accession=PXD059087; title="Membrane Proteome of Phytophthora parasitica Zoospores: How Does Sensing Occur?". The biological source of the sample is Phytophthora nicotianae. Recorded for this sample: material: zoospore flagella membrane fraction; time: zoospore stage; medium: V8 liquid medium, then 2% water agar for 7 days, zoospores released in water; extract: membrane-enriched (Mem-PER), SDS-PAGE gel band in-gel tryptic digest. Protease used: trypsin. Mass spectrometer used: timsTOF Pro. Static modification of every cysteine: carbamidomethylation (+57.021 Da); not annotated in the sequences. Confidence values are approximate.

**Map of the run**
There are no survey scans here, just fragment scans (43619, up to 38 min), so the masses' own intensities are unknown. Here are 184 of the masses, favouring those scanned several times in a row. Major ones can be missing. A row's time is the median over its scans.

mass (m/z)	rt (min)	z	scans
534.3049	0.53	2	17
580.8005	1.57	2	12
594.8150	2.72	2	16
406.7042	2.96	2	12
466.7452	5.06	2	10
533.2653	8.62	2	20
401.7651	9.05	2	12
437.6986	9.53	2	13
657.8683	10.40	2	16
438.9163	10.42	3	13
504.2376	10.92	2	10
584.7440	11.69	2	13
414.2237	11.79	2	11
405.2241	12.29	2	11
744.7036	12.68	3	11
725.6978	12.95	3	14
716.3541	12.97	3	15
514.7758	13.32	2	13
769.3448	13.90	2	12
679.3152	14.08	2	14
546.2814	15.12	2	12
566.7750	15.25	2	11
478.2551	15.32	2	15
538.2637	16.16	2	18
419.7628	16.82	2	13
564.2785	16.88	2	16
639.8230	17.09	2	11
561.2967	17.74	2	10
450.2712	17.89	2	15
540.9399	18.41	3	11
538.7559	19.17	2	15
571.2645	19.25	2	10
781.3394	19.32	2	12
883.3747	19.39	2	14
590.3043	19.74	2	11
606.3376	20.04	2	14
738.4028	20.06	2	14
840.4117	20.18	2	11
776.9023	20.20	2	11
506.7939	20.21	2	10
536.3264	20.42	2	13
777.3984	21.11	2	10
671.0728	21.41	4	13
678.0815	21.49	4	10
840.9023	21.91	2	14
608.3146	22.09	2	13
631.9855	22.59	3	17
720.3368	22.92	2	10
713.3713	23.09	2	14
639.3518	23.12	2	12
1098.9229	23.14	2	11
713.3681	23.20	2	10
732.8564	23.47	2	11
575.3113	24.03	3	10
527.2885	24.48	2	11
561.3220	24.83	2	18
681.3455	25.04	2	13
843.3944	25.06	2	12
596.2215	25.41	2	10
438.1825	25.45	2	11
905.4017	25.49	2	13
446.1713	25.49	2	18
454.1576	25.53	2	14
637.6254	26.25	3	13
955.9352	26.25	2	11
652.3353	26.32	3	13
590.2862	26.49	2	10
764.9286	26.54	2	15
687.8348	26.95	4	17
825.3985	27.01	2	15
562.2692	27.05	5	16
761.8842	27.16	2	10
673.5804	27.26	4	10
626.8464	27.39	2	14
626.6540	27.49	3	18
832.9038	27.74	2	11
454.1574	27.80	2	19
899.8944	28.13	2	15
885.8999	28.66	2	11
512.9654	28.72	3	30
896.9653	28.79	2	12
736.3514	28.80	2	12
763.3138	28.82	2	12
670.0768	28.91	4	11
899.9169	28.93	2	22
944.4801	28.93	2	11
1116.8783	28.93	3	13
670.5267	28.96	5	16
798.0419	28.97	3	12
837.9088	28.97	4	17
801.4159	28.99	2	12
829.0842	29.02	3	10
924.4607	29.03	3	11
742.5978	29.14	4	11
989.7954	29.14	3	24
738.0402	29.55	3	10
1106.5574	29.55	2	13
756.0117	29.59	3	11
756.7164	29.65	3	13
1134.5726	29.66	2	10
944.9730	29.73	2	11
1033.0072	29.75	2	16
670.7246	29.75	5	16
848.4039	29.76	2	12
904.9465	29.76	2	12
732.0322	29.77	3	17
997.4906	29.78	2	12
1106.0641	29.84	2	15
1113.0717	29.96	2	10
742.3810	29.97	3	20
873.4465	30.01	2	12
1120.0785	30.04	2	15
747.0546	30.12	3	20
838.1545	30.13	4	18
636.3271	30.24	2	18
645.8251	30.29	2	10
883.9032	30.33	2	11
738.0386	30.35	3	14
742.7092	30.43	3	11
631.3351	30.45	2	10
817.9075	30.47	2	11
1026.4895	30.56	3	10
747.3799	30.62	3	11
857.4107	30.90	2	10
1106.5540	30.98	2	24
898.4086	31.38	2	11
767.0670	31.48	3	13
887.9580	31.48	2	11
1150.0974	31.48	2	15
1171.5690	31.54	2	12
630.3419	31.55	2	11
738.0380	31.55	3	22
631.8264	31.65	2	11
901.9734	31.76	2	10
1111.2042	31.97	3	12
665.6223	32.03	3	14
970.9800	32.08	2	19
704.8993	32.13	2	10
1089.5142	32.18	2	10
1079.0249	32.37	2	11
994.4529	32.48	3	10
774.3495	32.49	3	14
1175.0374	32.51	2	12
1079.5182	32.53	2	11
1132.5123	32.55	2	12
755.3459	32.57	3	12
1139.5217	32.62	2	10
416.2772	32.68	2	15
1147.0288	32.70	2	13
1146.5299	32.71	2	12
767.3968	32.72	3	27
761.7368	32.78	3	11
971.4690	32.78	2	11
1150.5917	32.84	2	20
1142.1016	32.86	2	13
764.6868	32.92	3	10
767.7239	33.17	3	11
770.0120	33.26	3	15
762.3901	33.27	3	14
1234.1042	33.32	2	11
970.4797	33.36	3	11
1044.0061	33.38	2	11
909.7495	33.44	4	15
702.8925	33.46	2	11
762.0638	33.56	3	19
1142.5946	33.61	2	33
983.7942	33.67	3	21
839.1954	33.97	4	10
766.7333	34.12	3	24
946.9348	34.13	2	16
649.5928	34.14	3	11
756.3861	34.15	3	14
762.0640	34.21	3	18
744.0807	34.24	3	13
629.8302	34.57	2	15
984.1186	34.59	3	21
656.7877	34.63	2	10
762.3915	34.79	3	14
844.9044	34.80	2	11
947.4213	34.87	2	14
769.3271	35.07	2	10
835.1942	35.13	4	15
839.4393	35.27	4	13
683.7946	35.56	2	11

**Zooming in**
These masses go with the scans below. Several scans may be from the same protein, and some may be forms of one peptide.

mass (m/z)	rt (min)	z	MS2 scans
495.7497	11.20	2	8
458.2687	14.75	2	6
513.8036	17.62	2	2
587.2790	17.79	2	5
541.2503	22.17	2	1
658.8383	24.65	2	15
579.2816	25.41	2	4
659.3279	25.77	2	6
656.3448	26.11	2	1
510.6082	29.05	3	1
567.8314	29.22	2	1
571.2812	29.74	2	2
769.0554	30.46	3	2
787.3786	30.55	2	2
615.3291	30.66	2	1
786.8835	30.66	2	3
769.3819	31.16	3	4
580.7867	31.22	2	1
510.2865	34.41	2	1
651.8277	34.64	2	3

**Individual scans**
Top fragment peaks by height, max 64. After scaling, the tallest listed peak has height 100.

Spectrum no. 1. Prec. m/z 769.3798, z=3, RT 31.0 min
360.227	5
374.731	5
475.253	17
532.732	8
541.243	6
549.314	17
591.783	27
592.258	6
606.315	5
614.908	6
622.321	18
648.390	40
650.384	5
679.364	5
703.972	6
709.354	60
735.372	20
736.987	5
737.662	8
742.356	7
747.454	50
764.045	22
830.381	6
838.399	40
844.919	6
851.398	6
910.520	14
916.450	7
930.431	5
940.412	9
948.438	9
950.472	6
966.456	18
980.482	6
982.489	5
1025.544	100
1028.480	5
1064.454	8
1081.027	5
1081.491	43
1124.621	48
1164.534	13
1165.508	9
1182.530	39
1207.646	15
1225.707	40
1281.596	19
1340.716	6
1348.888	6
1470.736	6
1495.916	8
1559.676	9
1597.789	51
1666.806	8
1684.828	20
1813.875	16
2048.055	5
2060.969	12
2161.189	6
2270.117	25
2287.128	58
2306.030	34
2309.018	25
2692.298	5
Top hit: GAHGIIVVYDVTDQESFN(deam)NVK, probability 85%; alternatively GAHGIIVVYDVTDQESFNN(deam)VK, probability 15%
Source protein: Ras GTP-binding protein YPT1 (AM587_10017459, W2MVW7)
Ions assigned (first sequence): b(10) = 1025.54 | y(6) = 709.35 | b(15) = 1597.79 | b(8) = 747.45 | b(11) = 1124.62 | y(9) = 1081.49 | b(7) = 648.39 | y(7) = 838.40 | y(10) = 1182.53 | b(16) = 1684.83 | y(11) = 1281.60 | y(8) = 966.46 | y(5) = 622.32 | y(4) = 475.25 | b(6) = 549.31 | b(17)-H2O = 1813.88 | b(12)-H2O = 1207.65 | b(9) = 910.52 | y(10)-H2O = 1164.53 | b(19) = 2060.97 | y(10)-NH3 = 1165.51 | y(8)-H2O = 948.44 | y(13) = 1559.68 | y(9)-NH3 = 1064.45 | b(16)-H2O = 1666.81 | y(9)-NH3++ = 532.73 | b(17)++ = 916.45 | y(9)++ = 541.24 | y(19)-NH3++ = 1081.03 | y(3) = 360.23

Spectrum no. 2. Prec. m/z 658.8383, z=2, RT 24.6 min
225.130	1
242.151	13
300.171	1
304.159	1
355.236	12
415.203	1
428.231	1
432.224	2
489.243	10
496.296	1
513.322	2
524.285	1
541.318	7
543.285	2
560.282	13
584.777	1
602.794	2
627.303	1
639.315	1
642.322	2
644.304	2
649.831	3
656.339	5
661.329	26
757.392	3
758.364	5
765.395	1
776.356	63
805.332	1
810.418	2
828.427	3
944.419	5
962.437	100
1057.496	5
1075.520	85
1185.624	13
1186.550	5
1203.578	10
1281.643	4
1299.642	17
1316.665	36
Top hit: LQIWDTAGQER, probability 45%; alternatively LQLWDTAGQER, probability 45%
Source protein: Ras GTP-binding protein YPT1 (AM587_10017459, W2MVW7)
Ions assigned (first sequence): y(8) = 962.44 | y(9) = 1075.52 | y(7) = 776.36 | parent = 1316.67 | y(6) = 661.33 | y(5) = 560.28 | b(2) = 242.15 | b(3) = 355.24 | y(4) = 489.24 | y(10) = 1203.58 | b(4) = 541.32 | y(10)-NH3 = 1186.55 | b(5) = 656.34 | y(8)-H2O = 944.42 | b(7) = 828.43 | parent-H2O++ = 649.83 | b(6) = 757.39 | y(6)-NH3 = 644.30 | a(4) = 513.32 | b(7)-H2O = 810.42 | y(3) = 432.22 | y(2) = 304.16 | internal IW = 300.17 | b(4)-NH3 = 524.29 | b(5)-NH3 = 639.32 | internal QIW = 428.23

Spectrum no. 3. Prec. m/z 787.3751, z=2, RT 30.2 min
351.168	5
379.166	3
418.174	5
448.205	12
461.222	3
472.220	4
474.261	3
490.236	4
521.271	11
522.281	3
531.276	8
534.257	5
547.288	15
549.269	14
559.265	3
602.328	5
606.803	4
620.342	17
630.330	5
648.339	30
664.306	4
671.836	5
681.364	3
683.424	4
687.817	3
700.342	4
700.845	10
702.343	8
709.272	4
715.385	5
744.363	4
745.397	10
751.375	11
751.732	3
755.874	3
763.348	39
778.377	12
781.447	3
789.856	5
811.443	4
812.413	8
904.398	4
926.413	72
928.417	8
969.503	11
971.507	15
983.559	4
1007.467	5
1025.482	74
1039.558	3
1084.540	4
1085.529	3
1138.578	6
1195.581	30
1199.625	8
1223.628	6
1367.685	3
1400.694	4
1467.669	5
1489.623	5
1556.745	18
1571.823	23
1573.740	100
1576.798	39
Top hit: SSGFGLVYDTVN(deam)DAK, probability 90%
Source protein: 40S ribosomal protein S24 (AM587_10014458, W2L9S2)
Ions assigned: parent = 1573.74 | y(9) = 1025.48 | b(9) = 926.41 | y(7) = 763.35 | b(7) = 648.34 | y(11) = 1195.58 | a(7) = 620.34 | b(6) = 549.27 | parent-H2O++ = 778.38 | y(4) = 448.21 | a(6) = 521.27 | y(10) = 1138.58 | y(12)++ = 671.84 | b(5)-H2O = 418.17 | a(4) = 351.17 | b(7)-H2O = 630.33 | y(9)-H2O = 1007.47 | y(13)++ = 700.34 | b(4) = 379.17

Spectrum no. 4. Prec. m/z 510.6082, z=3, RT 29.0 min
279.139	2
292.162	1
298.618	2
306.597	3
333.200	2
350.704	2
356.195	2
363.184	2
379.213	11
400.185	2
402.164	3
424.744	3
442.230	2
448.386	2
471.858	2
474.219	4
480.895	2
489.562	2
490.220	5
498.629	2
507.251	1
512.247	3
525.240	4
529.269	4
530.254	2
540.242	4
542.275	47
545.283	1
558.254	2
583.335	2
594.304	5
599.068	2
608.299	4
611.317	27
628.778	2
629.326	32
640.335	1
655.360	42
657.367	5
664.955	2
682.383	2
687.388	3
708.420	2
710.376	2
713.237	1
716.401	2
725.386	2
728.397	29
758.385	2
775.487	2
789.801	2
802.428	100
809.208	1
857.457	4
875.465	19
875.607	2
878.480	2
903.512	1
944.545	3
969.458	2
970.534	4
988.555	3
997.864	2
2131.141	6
Top hit: VKDANTVFLYGFR, probability 99%
Source protein: 40S ribosomal protein S24 (AM587_10014458, W2L9S2)
Ions assigned: y(6) = 802.43 | y(4) = 542.28 | y(5) = 655.36 | b(6) = 629.33 | b(7) = 728.40 | b(6)-H2O = 611.32 | b(8) = 875.47 | y(3) = 379.21 | b(9)-H2O = 970.53 | b(8)-H2O = 857.46 | b(9) = 988.56 | internal DANT = 402.16

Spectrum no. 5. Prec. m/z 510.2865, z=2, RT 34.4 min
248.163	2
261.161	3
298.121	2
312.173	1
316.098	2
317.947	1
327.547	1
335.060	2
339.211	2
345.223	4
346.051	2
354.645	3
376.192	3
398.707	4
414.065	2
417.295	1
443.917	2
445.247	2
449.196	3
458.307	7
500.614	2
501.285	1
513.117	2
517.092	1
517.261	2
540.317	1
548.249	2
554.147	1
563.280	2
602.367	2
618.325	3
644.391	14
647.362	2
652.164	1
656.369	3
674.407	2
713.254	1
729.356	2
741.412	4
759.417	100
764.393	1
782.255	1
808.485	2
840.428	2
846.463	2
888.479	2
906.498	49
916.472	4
Top hit: IFDWIVAR, probability 99%
Source protein: Myosin protein (AM587_10005487, W2JS35)
Ions assigned: y(6) = 759.42 | y(7) = 906.50 | y(5) = 644.39 | y(4) = 458.31 | y(3) = 345.22 | y(6)-H2O = 741.41 | b(2) = 261.16 | b(3) = 376.19 | y(7)-H2O = 888.48 | parent-H2O++ = 501.29

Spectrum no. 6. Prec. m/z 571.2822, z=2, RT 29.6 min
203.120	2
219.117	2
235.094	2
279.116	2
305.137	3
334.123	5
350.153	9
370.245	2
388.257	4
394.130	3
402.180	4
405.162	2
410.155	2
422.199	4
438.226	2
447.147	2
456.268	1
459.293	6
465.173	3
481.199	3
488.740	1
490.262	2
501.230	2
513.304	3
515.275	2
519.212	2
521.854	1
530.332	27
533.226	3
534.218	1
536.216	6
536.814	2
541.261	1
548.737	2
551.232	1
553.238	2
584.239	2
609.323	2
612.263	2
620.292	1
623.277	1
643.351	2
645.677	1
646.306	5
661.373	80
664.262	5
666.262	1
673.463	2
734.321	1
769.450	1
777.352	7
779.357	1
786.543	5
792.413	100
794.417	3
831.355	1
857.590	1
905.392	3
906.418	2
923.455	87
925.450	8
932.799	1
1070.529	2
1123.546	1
Top hit: AFMMMAAQIK, probability 99%
Source protein: Ras GTP-binding protein YPT1 (AM587_10017459, W2MVW7)
Ions assigned: y(7) = 792.41 | y(8) = 923.46 | y(6) = 661.37 | y(5) = 530.33 | b(3) = 350.15 | y(4) = 459.29 | y(3) = 388.26 | internal MAAQ = 402.18 | y(5)-NH3 = 513.30 | internal MMM = 394.13 | b(4) = 481.20 | y(3)-H2O = 370.25 | b(2) = 219.12 | y(8)-NH3 = 906.42 | internal FM = 279.12 | internal FMM = 410.16 | y(9) = 1070.53 | internal MMAA = 405.16

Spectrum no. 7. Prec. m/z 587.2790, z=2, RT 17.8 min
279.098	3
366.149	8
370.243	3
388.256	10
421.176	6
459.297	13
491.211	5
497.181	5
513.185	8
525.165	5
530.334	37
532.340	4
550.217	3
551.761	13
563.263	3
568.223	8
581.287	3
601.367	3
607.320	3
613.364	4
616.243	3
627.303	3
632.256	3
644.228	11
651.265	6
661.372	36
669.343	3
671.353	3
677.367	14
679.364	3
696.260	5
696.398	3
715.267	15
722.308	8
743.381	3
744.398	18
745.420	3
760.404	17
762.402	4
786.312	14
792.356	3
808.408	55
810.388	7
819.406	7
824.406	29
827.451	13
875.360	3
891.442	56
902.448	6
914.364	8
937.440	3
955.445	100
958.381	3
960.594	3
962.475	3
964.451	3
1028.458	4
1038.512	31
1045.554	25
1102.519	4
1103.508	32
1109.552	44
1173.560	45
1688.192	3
Compared with scan 6, the neutral mass is about 31.99 Da heavier. The peaks in common include scan 6's y(3), y(4), y(5) and y(6). Shifted by that mass: scan 6's b(4) to 513.19, y(8) to 955.45, y(9) to 1102.52.
Top hit: AFM(ox)M(ox)MAAQIK, probability 95%
Source protein: Ras GTP-binding protein YPT1 (AM587_10017459, W2MVW7)
Ions assigned: y(8) = 955.45 | y(8)-CH4SO = 891.44 | y(7) = 808.41 | parent = 1173.56 | y(5) = 530.33 | y(6) = 661.37 | y(9)-CH4SO = 1038.51 | b(6) = 715.27 | b(7) = 786.31 | y(4) = 459.30 | y(9)++ = 551.76 | b(5) = 644.23 | y(3) = 388.26 | b(8) = 914.36 | b(4) = 513.19 | b(3) = 366.15 | b(7)-CH4SO = 722.31 | b(6)-CH4SO = 651.27 | y(9) = 1102.52

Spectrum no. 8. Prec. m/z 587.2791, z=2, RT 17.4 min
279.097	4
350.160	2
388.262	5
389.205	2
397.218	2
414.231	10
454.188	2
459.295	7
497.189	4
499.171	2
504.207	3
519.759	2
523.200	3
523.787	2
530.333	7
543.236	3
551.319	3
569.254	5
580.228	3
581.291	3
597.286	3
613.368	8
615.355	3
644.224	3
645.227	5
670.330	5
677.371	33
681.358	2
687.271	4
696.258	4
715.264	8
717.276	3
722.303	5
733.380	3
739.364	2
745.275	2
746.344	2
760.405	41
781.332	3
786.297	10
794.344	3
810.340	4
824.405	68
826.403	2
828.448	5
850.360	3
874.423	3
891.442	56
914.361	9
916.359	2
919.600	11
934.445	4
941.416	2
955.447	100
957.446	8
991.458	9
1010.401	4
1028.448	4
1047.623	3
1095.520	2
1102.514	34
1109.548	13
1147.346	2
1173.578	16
Same precursor as scan 7 and at about the same time. A modification may sit on another residue here, which would move the fragments between the two sites. The peaks in common include that scan's b(6), b(7), b(8), y(3), y(4), y(5), y(8) and y(9).
Top hit: AFMM(ox)M(ox)AAQIK, probability 99%
Source protein: Ras GTP-binding protein YPT1 (AM587_10017459, W2MVW7)
Ions assigned: y(8) = 955.45 | y(7) = 824.41 | y(8)-CH4SO = 891.44 | y(7)-CH4SO = 760.41 | y(9) = 1102.51 | y(6) = 677.37 | b(7) = 786.30 | b(8) = 914.36 | y(6)-CH4SO = 613.37 | b(6) = 715.26 | y(5) = 530.33 | y(4) = 459.30 | b(7)-CH4SO = 722.30 | y(3) = 388.26 | a(6) = 687.27 | b(4) = 497.19 | b(5)-CH4SO = 580.23 | b(5) = 644.22 | b(8)-CH4SO = 850.36

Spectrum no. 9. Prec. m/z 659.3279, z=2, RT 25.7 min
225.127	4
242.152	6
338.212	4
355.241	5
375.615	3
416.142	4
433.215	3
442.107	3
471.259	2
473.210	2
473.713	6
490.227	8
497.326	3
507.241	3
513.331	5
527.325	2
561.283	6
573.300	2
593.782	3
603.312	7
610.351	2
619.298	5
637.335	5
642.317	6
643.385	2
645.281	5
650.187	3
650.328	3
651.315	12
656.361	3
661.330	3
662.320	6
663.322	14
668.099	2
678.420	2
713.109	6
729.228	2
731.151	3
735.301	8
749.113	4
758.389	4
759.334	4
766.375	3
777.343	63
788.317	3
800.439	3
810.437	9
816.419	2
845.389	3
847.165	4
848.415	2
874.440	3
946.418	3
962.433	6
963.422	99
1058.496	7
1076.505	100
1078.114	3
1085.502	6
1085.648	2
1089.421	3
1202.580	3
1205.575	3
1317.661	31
Top hit: LQIWDTAGQ(deam)ER, probability 80%; alternatively IQIWDTAGQ(deam)ER, probability 10%
Source protein: Ras GTP-binding protein YPT1 (AM587_10017459, W2MVW7)
Ions assigned (first sequence): y(9) = 1076.51 | y(8) = 963.42 | y(7) = 777.34 | parent = 1317.66 | y(4) = 490.23 | y(9)-H2O = 1058.50 | y(6) = 662.32 | b(2) = 242.15 | b(3) = 355.24 | y(6)-NH3 = 645.28 | b(2)-NH3 = 225.13 | y(7)-H2O = 759.33 | b(3)-NH3 = 338.21 | y(10)-H2O++ = 593.78 | parent-H2O++ = 650.33 | y(3) = 433.22 | y(8)-H2O++ = 473.21

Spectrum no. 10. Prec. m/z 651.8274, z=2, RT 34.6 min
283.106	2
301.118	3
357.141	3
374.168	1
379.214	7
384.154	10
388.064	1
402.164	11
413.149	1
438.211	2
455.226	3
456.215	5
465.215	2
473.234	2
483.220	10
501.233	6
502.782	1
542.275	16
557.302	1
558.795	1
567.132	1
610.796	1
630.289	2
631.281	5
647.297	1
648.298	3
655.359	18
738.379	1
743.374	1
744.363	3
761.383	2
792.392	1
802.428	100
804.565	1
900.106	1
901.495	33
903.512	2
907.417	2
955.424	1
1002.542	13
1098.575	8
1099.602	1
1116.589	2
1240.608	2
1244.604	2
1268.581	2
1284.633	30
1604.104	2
Against scan 4, the neutral mass is about 227.16 Da lighter. The peaks in common include that scan's y(3), y(4), y(5) and y(6). Shifted by that mass: scan 4's b(6) to 402.16 (b(4) here), b(7) to 501.23 (b(5) here), b(8) to 648.30 (b(6) here), b(9) to 761.38 (b(7) here).
Top hit: DANTVFLYGFR, probability 99%
Source protein: 40S ribosomal protein S24 (AM587_10014458, W2L9S2)
Ions assigned: y(6) = 802.43 | y(7) = 901.50 | y(5) = 655.36 | y(4) = 542.28 | y(8) = 1002.54 | b(4) = 402.16 | b(4)-H2O = 384.15 | b(5)-H2O = 483.22 | y(9)-H2O = 1098.58 | y(3) = 379.21 | b(5) = 501.23 | b(6)-NH3 = 631.28 | b(7)-NH3 = 744.36 | b(3) = 301.12 | b(6) = 648.30 | b(8)-NH3 = 907.42 | b(6)-H2O = 630.29 | b(7) = 761.38 | y(9) = 1116.59 | a(5) = 473.23 | b(3)-H2O = 283.11 | b(7)-H2O = 743.37 | y(9)++ = 558.80 | a(4) = 374.17

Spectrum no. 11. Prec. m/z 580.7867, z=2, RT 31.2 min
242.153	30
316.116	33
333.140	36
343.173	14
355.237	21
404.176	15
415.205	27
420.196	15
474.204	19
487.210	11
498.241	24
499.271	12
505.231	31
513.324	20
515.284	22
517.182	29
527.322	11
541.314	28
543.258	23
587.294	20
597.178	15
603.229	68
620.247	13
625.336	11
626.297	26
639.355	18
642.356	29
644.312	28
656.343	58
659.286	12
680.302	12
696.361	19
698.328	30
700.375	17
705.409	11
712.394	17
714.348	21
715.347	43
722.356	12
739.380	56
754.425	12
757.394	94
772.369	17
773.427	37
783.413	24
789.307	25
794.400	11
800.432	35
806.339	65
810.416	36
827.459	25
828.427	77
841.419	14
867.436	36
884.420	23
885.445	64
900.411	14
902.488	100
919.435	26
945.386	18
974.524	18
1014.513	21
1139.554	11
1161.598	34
Top hit: LQIWDTAGQE, probability 80%; alternatively IQIWDTAGQE, probability 10%
Source protein: Ras GTP-binding protein YPT1 (AM587_10017459, W2MVW7)
Ions assigned (first sequence): b(6) = 757.39 | b(7) = 828.43 | y(6)-NH3 = 603.23 | y(7) = 806.34 | b(8) = 885.45 | b(5) = 656.34 | b(6)-H2O = 739.38 | b(7)-H2O = 810.42 | b(8)-H2O = 867.44 | y(3) = 333.14 | a(7) = 800.43 | y(3)-NH3 = 316.12 | y(5) = 505.23 | b(2) = 242.15 | b(4) = 541.31 | y(7)-NH3 = 789.31 | internal QIWD = 543.26 | b(3) = 355.24 | a(4) = 513.32 | y(4) = 404.18 | y(6) = 620.25 | y(5)-H2O = 487.21

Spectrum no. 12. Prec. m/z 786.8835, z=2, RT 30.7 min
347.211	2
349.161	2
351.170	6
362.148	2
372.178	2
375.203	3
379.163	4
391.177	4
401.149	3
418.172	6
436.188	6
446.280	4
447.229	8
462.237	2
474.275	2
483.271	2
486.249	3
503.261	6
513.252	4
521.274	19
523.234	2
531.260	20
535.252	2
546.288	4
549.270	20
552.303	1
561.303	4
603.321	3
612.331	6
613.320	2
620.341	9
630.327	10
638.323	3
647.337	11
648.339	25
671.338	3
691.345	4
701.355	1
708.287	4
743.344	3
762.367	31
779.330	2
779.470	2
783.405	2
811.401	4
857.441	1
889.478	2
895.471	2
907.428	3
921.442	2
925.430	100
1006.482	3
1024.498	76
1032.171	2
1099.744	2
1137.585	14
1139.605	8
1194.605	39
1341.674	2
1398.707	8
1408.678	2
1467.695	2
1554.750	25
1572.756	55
Compared with scan 3, the neutral mass is about 0.98 Da lighter. The peaks in common include that scan's b(4), b(6) and b(7). Shifted by that mass, divided by the ion's charge: that scan's y(7) to 762.37, y(9) to 1024.50, y(10) to 1137.59, y(11) to 1194.61, y(12)++ to 671.34.
Top hit: SSGFGLVYDTVNDAK, probability 99%
Source protein: 40S ribosomal protein S24 (AM587_10014458, W2L9S2)
Ions assigned: y(8) = 925.43 | y(9) = 1024.50 | parent = 1572.76 | y(11) = 1194.61 | y(7) = 762.37 | b(7) = 648.34 | b(6)-H2O = 531.26 | b(6) = 549.27 | a(6) = 521.27 | y(10) = 1137.59 | y(6) = 647.34 | b(7)-H2O = 630.33 | a(7) = 620.34 | y(13) = 1398.71 | b(5) = 436.19 | b(5)-H2O = 418.17 | a(4) = 351.17 | b(8) = 811.40 | y(5) = 546.29 | y(13)-NH3++ = 691.35 | b(4) = 379.16 | internal GFGL = 375.20 | y(8)-H2O = 907.43 | y(9)-H2O = 1006.48 | y(12)++ = 671.34 | a(8) = 783.41 | y(12) = 1341.67

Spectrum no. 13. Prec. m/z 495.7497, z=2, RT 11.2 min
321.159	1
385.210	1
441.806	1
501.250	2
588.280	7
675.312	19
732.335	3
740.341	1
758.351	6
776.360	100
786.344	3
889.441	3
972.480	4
Top hit: TLTSSYYR, probability 50%; alternatively TITSSYYR, probability 50%
Source protein: Ras GTP-binding protein YPT1 (AM587_10017459, W2MVW7)
Ions assigned (first sequence): y(6) = 776.36 | y(5) = 675.31 | y(4) = 588.28 | y(6)-H2O = 758.35 | y(7) = 889.44 | y(3) = 501.25 | y(2)-NH3 = 321.16 | b(4)-H2O = 385.21

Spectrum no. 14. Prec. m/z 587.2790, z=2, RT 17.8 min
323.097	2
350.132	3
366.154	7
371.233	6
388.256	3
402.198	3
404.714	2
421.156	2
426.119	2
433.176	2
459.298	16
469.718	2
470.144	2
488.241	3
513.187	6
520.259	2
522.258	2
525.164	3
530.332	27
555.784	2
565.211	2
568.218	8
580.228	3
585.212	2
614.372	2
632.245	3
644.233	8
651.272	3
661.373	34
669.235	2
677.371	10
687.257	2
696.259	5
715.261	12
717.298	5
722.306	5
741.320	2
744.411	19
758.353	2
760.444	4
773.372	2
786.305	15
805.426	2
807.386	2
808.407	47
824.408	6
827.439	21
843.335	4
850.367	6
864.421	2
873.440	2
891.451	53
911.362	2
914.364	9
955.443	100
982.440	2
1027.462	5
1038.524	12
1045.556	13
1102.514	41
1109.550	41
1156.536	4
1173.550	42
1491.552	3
The same precursor as scan 7 and at about the same time. Recurring here: that scan's b(8), y(3), y(4), y(5), y(6), y(7), y(8) and y(9).
Top hit: AFM(ox)M(ox)MAAQIK, probability 95%
Source protein: Ras GTP-binding protein YPT1 (AM587_10017459, W2MVW7)
Ions assigned: y(8) = 955.44 | y(8)-CH4SO = 891.45 | y(7) = 808.41 | parent = 1173.55 | y(9) = 1102.51 | y(6) = 661.37 | y(5) = 530.33 | y(7)-CH4SO = 744.41 | y(4) = 459.30 | b(7) = 786.31 | b(6) = 715.26 | b(8) = 914.36 | b(5) = 644.23 | b(3) = 366.15 | b(4) = 513.19 | b(8)-CH4SO = 850.37 | y(3)-NH3 = 371.23 | b(7)-CH4SO = 722.31 | b(9) = 1027.46 | b(5)-CH4SO = 580.23 | y(3) = 388.26 | internal M(ox)M(ox)M = 426.12 | y(7)++ = 404.71 | y(8)-NH3++ = 469.72

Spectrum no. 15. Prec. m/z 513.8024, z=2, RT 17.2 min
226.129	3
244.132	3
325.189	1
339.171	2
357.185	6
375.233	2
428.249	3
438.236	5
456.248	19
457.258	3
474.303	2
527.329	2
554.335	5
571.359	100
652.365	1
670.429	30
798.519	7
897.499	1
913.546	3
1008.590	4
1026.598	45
Top hit: (ac)-ADKVPVTVR, probability 99%
Source protein: 40S ribosomal protein S24 (AM587_10014458, W2L9S2)
Ions assigned: y(5) = 571.36 | parent = 1026.60 | y(6) = 670.43 | b(4) = 456.25 | y(7) = 798.52 | b(4)-H2O = 438.24 | y(5)-NH3 = 554.34 | a(4) = 428.25 | y(8) = 913.55 | y(4) = 474.30 | y(3) = 375.23 | b(3)-H2O = 339.17 | b(6) = 652.37

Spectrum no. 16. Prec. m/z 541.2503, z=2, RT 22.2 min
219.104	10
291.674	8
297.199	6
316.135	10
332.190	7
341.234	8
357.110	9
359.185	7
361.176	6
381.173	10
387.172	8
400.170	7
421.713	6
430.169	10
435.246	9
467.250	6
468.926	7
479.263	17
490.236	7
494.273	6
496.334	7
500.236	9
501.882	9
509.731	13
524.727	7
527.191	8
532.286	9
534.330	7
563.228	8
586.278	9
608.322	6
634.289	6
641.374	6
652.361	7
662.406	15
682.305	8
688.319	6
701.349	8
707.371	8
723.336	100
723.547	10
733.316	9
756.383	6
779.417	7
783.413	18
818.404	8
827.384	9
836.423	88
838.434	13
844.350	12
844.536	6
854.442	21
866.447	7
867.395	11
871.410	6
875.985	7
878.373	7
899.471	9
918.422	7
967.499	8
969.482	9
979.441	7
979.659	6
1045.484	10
Top hit: NMIDEFQGK, probability 95%
Source protein: Myosin protein (AM587_10005487, W2JS35)
Ions assigned: y(6) = 723.34 | y(7) = 836.42 | y(4) = 479.26 | y(7)-H2O = 818.40 | b(7) = 878.37 | y(3) = 332.19

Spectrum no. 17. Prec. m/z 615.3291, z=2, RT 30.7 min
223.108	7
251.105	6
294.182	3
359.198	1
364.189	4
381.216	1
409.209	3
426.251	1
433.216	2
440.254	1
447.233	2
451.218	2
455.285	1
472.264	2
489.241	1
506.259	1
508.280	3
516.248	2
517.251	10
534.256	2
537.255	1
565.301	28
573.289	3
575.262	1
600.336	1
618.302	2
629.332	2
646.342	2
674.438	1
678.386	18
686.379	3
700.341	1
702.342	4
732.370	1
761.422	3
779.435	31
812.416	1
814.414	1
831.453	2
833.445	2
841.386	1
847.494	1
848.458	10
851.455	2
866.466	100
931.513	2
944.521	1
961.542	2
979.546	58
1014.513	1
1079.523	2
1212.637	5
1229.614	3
Top hit: SYISTIGVDFK, probability 99%
Source protein: Ras GTP-binding protein YPT1 (AM587_10017459, W2MVW7)
Ions assigned: y(8) = 866.47 | y(9) = 979.55 | y(7) = 779.44 | y(5) = 565.30 | y(6) = 678.39 | y(8)-H2O = 848.46 | a(2) = 223.11 | b(2) = 251.11 | b(3) = 364.19 | y(3) = 409.21 | y(7)-H2O = 761.42 | y(2) = 294.18 | y(4) = 508.28 | y(9)-H2O = 961.54 | b(5)-H2O = 534.26 | b(4) = 451.22 | y(7)-H2O++ = 381.22

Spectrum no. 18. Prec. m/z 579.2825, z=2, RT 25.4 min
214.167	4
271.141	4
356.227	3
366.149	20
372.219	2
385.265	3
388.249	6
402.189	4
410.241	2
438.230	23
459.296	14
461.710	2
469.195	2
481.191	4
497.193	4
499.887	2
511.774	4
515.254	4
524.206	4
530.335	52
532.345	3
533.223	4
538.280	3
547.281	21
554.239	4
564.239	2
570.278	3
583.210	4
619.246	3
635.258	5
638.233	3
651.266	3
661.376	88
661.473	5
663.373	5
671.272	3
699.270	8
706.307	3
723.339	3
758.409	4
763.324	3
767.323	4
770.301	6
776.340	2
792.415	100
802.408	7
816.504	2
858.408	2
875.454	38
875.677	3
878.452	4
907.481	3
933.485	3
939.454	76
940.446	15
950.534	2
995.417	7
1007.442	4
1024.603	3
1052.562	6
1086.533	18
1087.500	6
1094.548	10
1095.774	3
Compared with scan 7, the neutral mass is about 15.99 Da lighter. Recurring here: that scan's b(3), y(4), y(5) and y(6). Moved by the same mass: scan 7's b(4) to 497.19, b(6) to 699.27, b(7) to 770.30, y(7) to 792.42, y(8) to 939.45.
Top hit: AFM(ox)MMAAQIK, probability 99%
Source protein: Ras GTP-binding protein YPT1 (AM587_10017459, W2MVW7)
Ions assigned: y(7) = 792.42 | y(6) = 661.38 | y(8) = 939.45 | y(5) = 530.34 | y(8)-CH4SO = 875.45 | parent-CH4SO++ = 547.28 | b(3) = 366.15 | y(9) = 1086.53 | y(4) = 459.30 | b(6) = 699.27 | b(7) = 770.30 | b(4) = 497.19 | internal AAQ = 271.14 | parent-H2O++ = 570.28 | a(6) = 671.27 | b(7)-CH4SO = 706.31 | y(8)-NH3++ = 461.71 | a(4) = 469.20 | b(5)-CH4SO = 564.24

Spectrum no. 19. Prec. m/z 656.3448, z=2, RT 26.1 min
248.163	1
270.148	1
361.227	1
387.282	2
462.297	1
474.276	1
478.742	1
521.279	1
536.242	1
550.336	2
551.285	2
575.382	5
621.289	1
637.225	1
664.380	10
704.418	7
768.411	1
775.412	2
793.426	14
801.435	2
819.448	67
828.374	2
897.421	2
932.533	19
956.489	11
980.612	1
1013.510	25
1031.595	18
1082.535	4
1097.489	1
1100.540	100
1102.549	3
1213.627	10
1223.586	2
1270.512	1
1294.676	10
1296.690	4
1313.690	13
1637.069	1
Top hit: unknown

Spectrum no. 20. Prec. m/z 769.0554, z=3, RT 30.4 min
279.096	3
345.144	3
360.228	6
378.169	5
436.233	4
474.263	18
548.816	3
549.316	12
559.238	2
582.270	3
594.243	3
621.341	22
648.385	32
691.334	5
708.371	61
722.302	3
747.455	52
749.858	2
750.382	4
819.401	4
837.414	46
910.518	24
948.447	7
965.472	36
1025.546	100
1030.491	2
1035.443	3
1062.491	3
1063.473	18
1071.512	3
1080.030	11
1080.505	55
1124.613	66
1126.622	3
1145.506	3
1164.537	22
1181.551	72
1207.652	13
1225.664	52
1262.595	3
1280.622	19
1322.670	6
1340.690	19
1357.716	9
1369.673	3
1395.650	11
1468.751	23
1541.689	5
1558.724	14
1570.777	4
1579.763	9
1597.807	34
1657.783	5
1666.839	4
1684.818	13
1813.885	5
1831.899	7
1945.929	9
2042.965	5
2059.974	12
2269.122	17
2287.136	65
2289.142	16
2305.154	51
Against scan 1, the neutral mass is about 0.97 Da lighter. Recurring here: scan 1's b(7), b(8), b(9), b(10), b(11), b(15), b(16) and y(3). Shifted by that mass: scan 1's b(19) to 2059.97, y(5) to 621.34, y(6) to 708.37, y(7) to 837.41, y(8) to 965.47.
Top hit: GAHGIIVVYDVTDQESFNNVK, probability 99%
Source protein: Ras GTP-binding protein YPT1 (AM587_10017459, W2MVW7)
Ions assigned: b(10) = 1025.55 | y(10) = 1181.55 | b(11) = 1124.61 | y(6) = 708.37 | y(9) = 1080.51 | b(12) = 1225.66 | b(8) = 747.46 | parent = 2305.15 | y(7) = 837.41 | y(8) = 965.47 | b(15) = 1597.81 | b(7) = 648.39 | b(9) = 910.52 | b(14) = 1468.75 | y(10)-NH3 = 1164.54 | y(5) = 621.34 | y(11) = 1280.62 | b(13) = 1340.69 | y(4) = 474.26 | y(9)-NH3 = 1063.47 | y(13) = 1558.72 | b(12)-H2O = 1207.65 | b(16) = 1684.82 | b(19) = 2059.97 | b(6) = 549.32 | b(20)++ = 1080.03 | y(12) = 1395.65 | b(18) = 1945.93 | b(15)-H2O = 1579.76 | y(8)-NH3 = 948.45 | b(17) = 1831.90 | b(13)-H2O = 1322.67 | y(3) = 360.23 | internal VYD = 378.17 | y(13)-NH3 = 1541.69 | y(14) = 1657.78 | b(17)-H2O = 1813.89 | b(19)-NH3 = 2042.97 | y(7)-H2O = 819.40 | b(5) = 436.23 | b(20)-NH3++ = 1071.51 | y(10)-H2O++ = 582.27 | y(9)-H2O = 1062.49 | y(11)-H2O = 1262.60 | internal TDQ = 345.14 | b(19)++ = 1030.49

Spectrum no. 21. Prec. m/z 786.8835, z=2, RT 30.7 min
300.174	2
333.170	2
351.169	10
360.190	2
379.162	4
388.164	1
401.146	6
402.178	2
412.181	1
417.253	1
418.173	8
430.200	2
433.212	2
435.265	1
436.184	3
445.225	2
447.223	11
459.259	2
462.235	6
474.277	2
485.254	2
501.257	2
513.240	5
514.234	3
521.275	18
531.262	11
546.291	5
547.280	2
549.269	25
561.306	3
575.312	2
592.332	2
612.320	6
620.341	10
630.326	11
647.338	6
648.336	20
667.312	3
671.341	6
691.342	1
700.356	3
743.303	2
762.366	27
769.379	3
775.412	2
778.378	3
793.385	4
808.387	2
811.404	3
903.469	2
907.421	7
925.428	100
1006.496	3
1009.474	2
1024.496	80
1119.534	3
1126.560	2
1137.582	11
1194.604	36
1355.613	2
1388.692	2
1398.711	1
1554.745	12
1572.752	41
The same precursor as scan 12 and at about the same time. Shared peaks include that scan's y(5), y(6), y(7), y(8), y(9), y(10), y(11) and y(12)++.
Top hit: SSGFGLVYDTVNDAK, probability 99%
Source protein: 40S ribosomal protein S24 (AM587_10014458, W2L9S2)
Ions assigned: y(8) = 925.43 | y(9) = 1024.50 | parent = 1572.75 | y(11) = 1194.60 | y(7) = 762.37 | b(6) = 549.27 | b(7) = 648.34 | a(6) = 521.28 | b(7)-H2O = 630.33 | b(6)-H2O = 531.26 | y(10) = 1137.58 | y(4) = 447.22 | a(7) = 620.34 | a(4) = 351.17 | b(5)-H2O = 418.17 | y(8)-H2O = 907.42 | y(6) = 647.34 | y(12)++ = 671.34 | y(5) = 546.29 | b(8)-H2O = 793.39 | b(4) = 379.16 | b(5) = 436.18 | y(9)-H2O = 1006.50 | b(8) = 811.40 | b(13) = 1355.61 | b(10)-H2O = 1009.47 | internal FGLV = 417.25 | y(13)-NH3++ = 691.34

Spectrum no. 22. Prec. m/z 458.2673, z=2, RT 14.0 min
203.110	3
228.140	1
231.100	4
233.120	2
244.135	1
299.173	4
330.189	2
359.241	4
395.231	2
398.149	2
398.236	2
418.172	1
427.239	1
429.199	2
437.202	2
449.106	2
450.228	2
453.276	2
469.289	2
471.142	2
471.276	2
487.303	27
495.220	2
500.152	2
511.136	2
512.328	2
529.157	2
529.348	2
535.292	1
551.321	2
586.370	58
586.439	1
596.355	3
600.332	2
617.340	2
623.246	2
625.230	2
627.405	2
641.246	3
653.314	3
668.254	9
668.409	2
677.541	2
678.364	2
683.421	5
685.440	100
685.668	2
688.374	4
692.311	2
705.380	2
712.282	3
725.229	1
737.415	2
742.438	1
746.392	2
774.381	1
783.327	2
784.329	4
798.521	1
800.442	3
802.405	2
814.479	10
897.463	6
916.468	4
Top hit: TEVVQALR, probability 98%
Source protein: Myosin protein (AM587_10005487, W2JS35)
Ions assigned: y(6) = 685.44 | y(5) = 586.37 | y(4) = 487.30 | y(7) = 814.48 | b(2) = 231.10 | y(3) = 359.24 | internal VQA = 299.17 | y(4)-H2O = 469.29 | y(6)-NH3 = 668.41

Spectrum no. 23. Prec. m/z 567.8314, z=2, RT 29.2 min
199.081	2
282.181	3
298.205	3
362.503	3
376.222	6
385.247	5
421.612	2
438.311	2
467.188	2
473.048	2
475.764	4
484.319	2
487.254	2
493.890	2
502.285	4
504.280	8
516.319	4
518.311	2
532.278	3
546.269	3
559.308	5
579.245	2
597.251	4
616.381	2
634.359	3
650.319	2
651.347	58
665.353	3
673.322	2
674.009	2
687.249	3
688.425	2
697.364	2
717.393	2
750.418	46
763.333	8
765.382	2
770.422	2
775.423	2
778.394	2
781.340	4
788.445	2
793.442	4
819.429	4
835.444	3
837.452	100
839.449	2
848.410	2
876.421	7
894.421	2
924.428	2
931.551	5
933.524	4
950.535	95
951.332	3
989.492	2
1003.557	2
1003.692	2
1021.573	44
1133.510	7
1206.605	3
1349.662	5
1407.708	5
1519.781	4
Top hit: IALSVFQAASK, probability 99%
Source protein: Myosin protein (AM587_10005487, W2JS35)
Ions assigned: y(8) = 837.45 | y(9) = 950.54 | y(6) = 651.35 | y(7) = 750.42 | y(10) = 1021.57 | y(5) = 504.28 | y(4) = 376.22 | b(4) = 385.25 | y(10)-H2O++ = 502.29 | y(5)-NH3 = 487.25 | y(10)-H2O = 1003.56 | b(5) = 484.32

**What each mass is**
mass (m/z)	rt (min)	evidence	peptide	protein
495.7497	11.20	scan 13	TLTSSYYR (I or L uncertain)	Ras GTP-binding protein YPT1 (W2MVW7)
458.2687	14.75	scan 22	TEVVQALR	Myosin protein (W2JS35)
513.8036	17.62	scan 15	(ac)-ADKVPVTVR	40S ribosomal protein S24 (W2L9S2)
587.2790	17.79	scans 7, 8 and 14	AFMM(ox)M(ox)AAQIK	Ras GTP-binding protein YPT1 (W2MVW7)
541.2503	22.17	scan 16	NMIDEFQGK	Myosin protein (W2JS35)
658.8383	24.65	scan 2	LQIWDTAGQER (I or L uncertain)	Ras GTP-binding protein YPT1 (W2MVW7)
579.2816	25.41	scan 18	AFM(ox)MMAAQIK	Ras GTP-binding protein YPT1 (W2MVW7)
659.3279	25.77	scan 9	LQIWDTAGQ(deam)ER (I or L uncertain)	Ras GTP-binding protein YPT1 (W2MVW7)
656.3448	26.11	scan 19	unknown	-
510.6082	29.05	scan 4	VKDANTVFLYGFR	40S ribosomal protein S24 (W2L9S2)
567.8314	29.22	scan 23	IALSVFQAASK	Myosin protein (W2JS35)
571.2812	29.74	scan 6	AFMMMAAQIK	Ras GTP-binding protein YPT1 (W2MVW7)
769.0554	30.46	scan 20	GAHGIIVVYDVTDQESFNNVK	Ras GTP-binding protein YPT1 (W2MVW7)
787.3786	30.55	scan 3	SSGFGLVYDTVN(deam)DAK	40S ribosomal protein S24 (W2L9S2)
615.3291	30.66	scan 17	SYISTIGVDFK	Ras GTP-binding protein YPT1 (W2MVW7)
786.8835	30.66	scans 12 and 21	SSGFGLVYDTVNDAK	40S ribosomal protein S24 (W2L9S2)
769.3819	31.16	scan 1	GAHGIIVVYDVTDQESFN(deam)NVK (site uncertain)	Ras GTP-binding protein YPT1 (W2MVW7)
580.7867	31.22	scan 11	LQIWDTAGQE (I or L uncertain)	Ras GTP-binding protein YPT1 (W2MVW7)
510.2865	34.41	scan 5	IFDWIVAR	Myosin protein (W2JS35)
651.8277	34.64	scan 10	DANTVFLYGFR	40S ribosomal protein S24 (W2L9S2)

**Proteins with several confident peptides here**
- Scans 1, 2, 6, 7, 8, 9, 11, 13, 14, 17, 18 and 20: 6 peptides of Ras GTP-binding protein YPT1 (AM587_10017459, W2MVW7). These scans cover residues 36-46, 59-69, 72-100 and 161-170 of its 201 residues.
- Scans 3, 4, 10, 12, 15 and 21: 4 peptides of 40S ribosomal protein S24 (AM587_10014458, W2L9S2). These scans cover residues 2-10, 52-64 and 72-86 of its 137 residues.
- Scans 5, 16, 22 and 23: 4 peptides of Myosin protein (AM587_10005487, W2JS35). These scans cover residues 57-65, 374-381, 745-755 and 1013-1020 of its 1079 residues.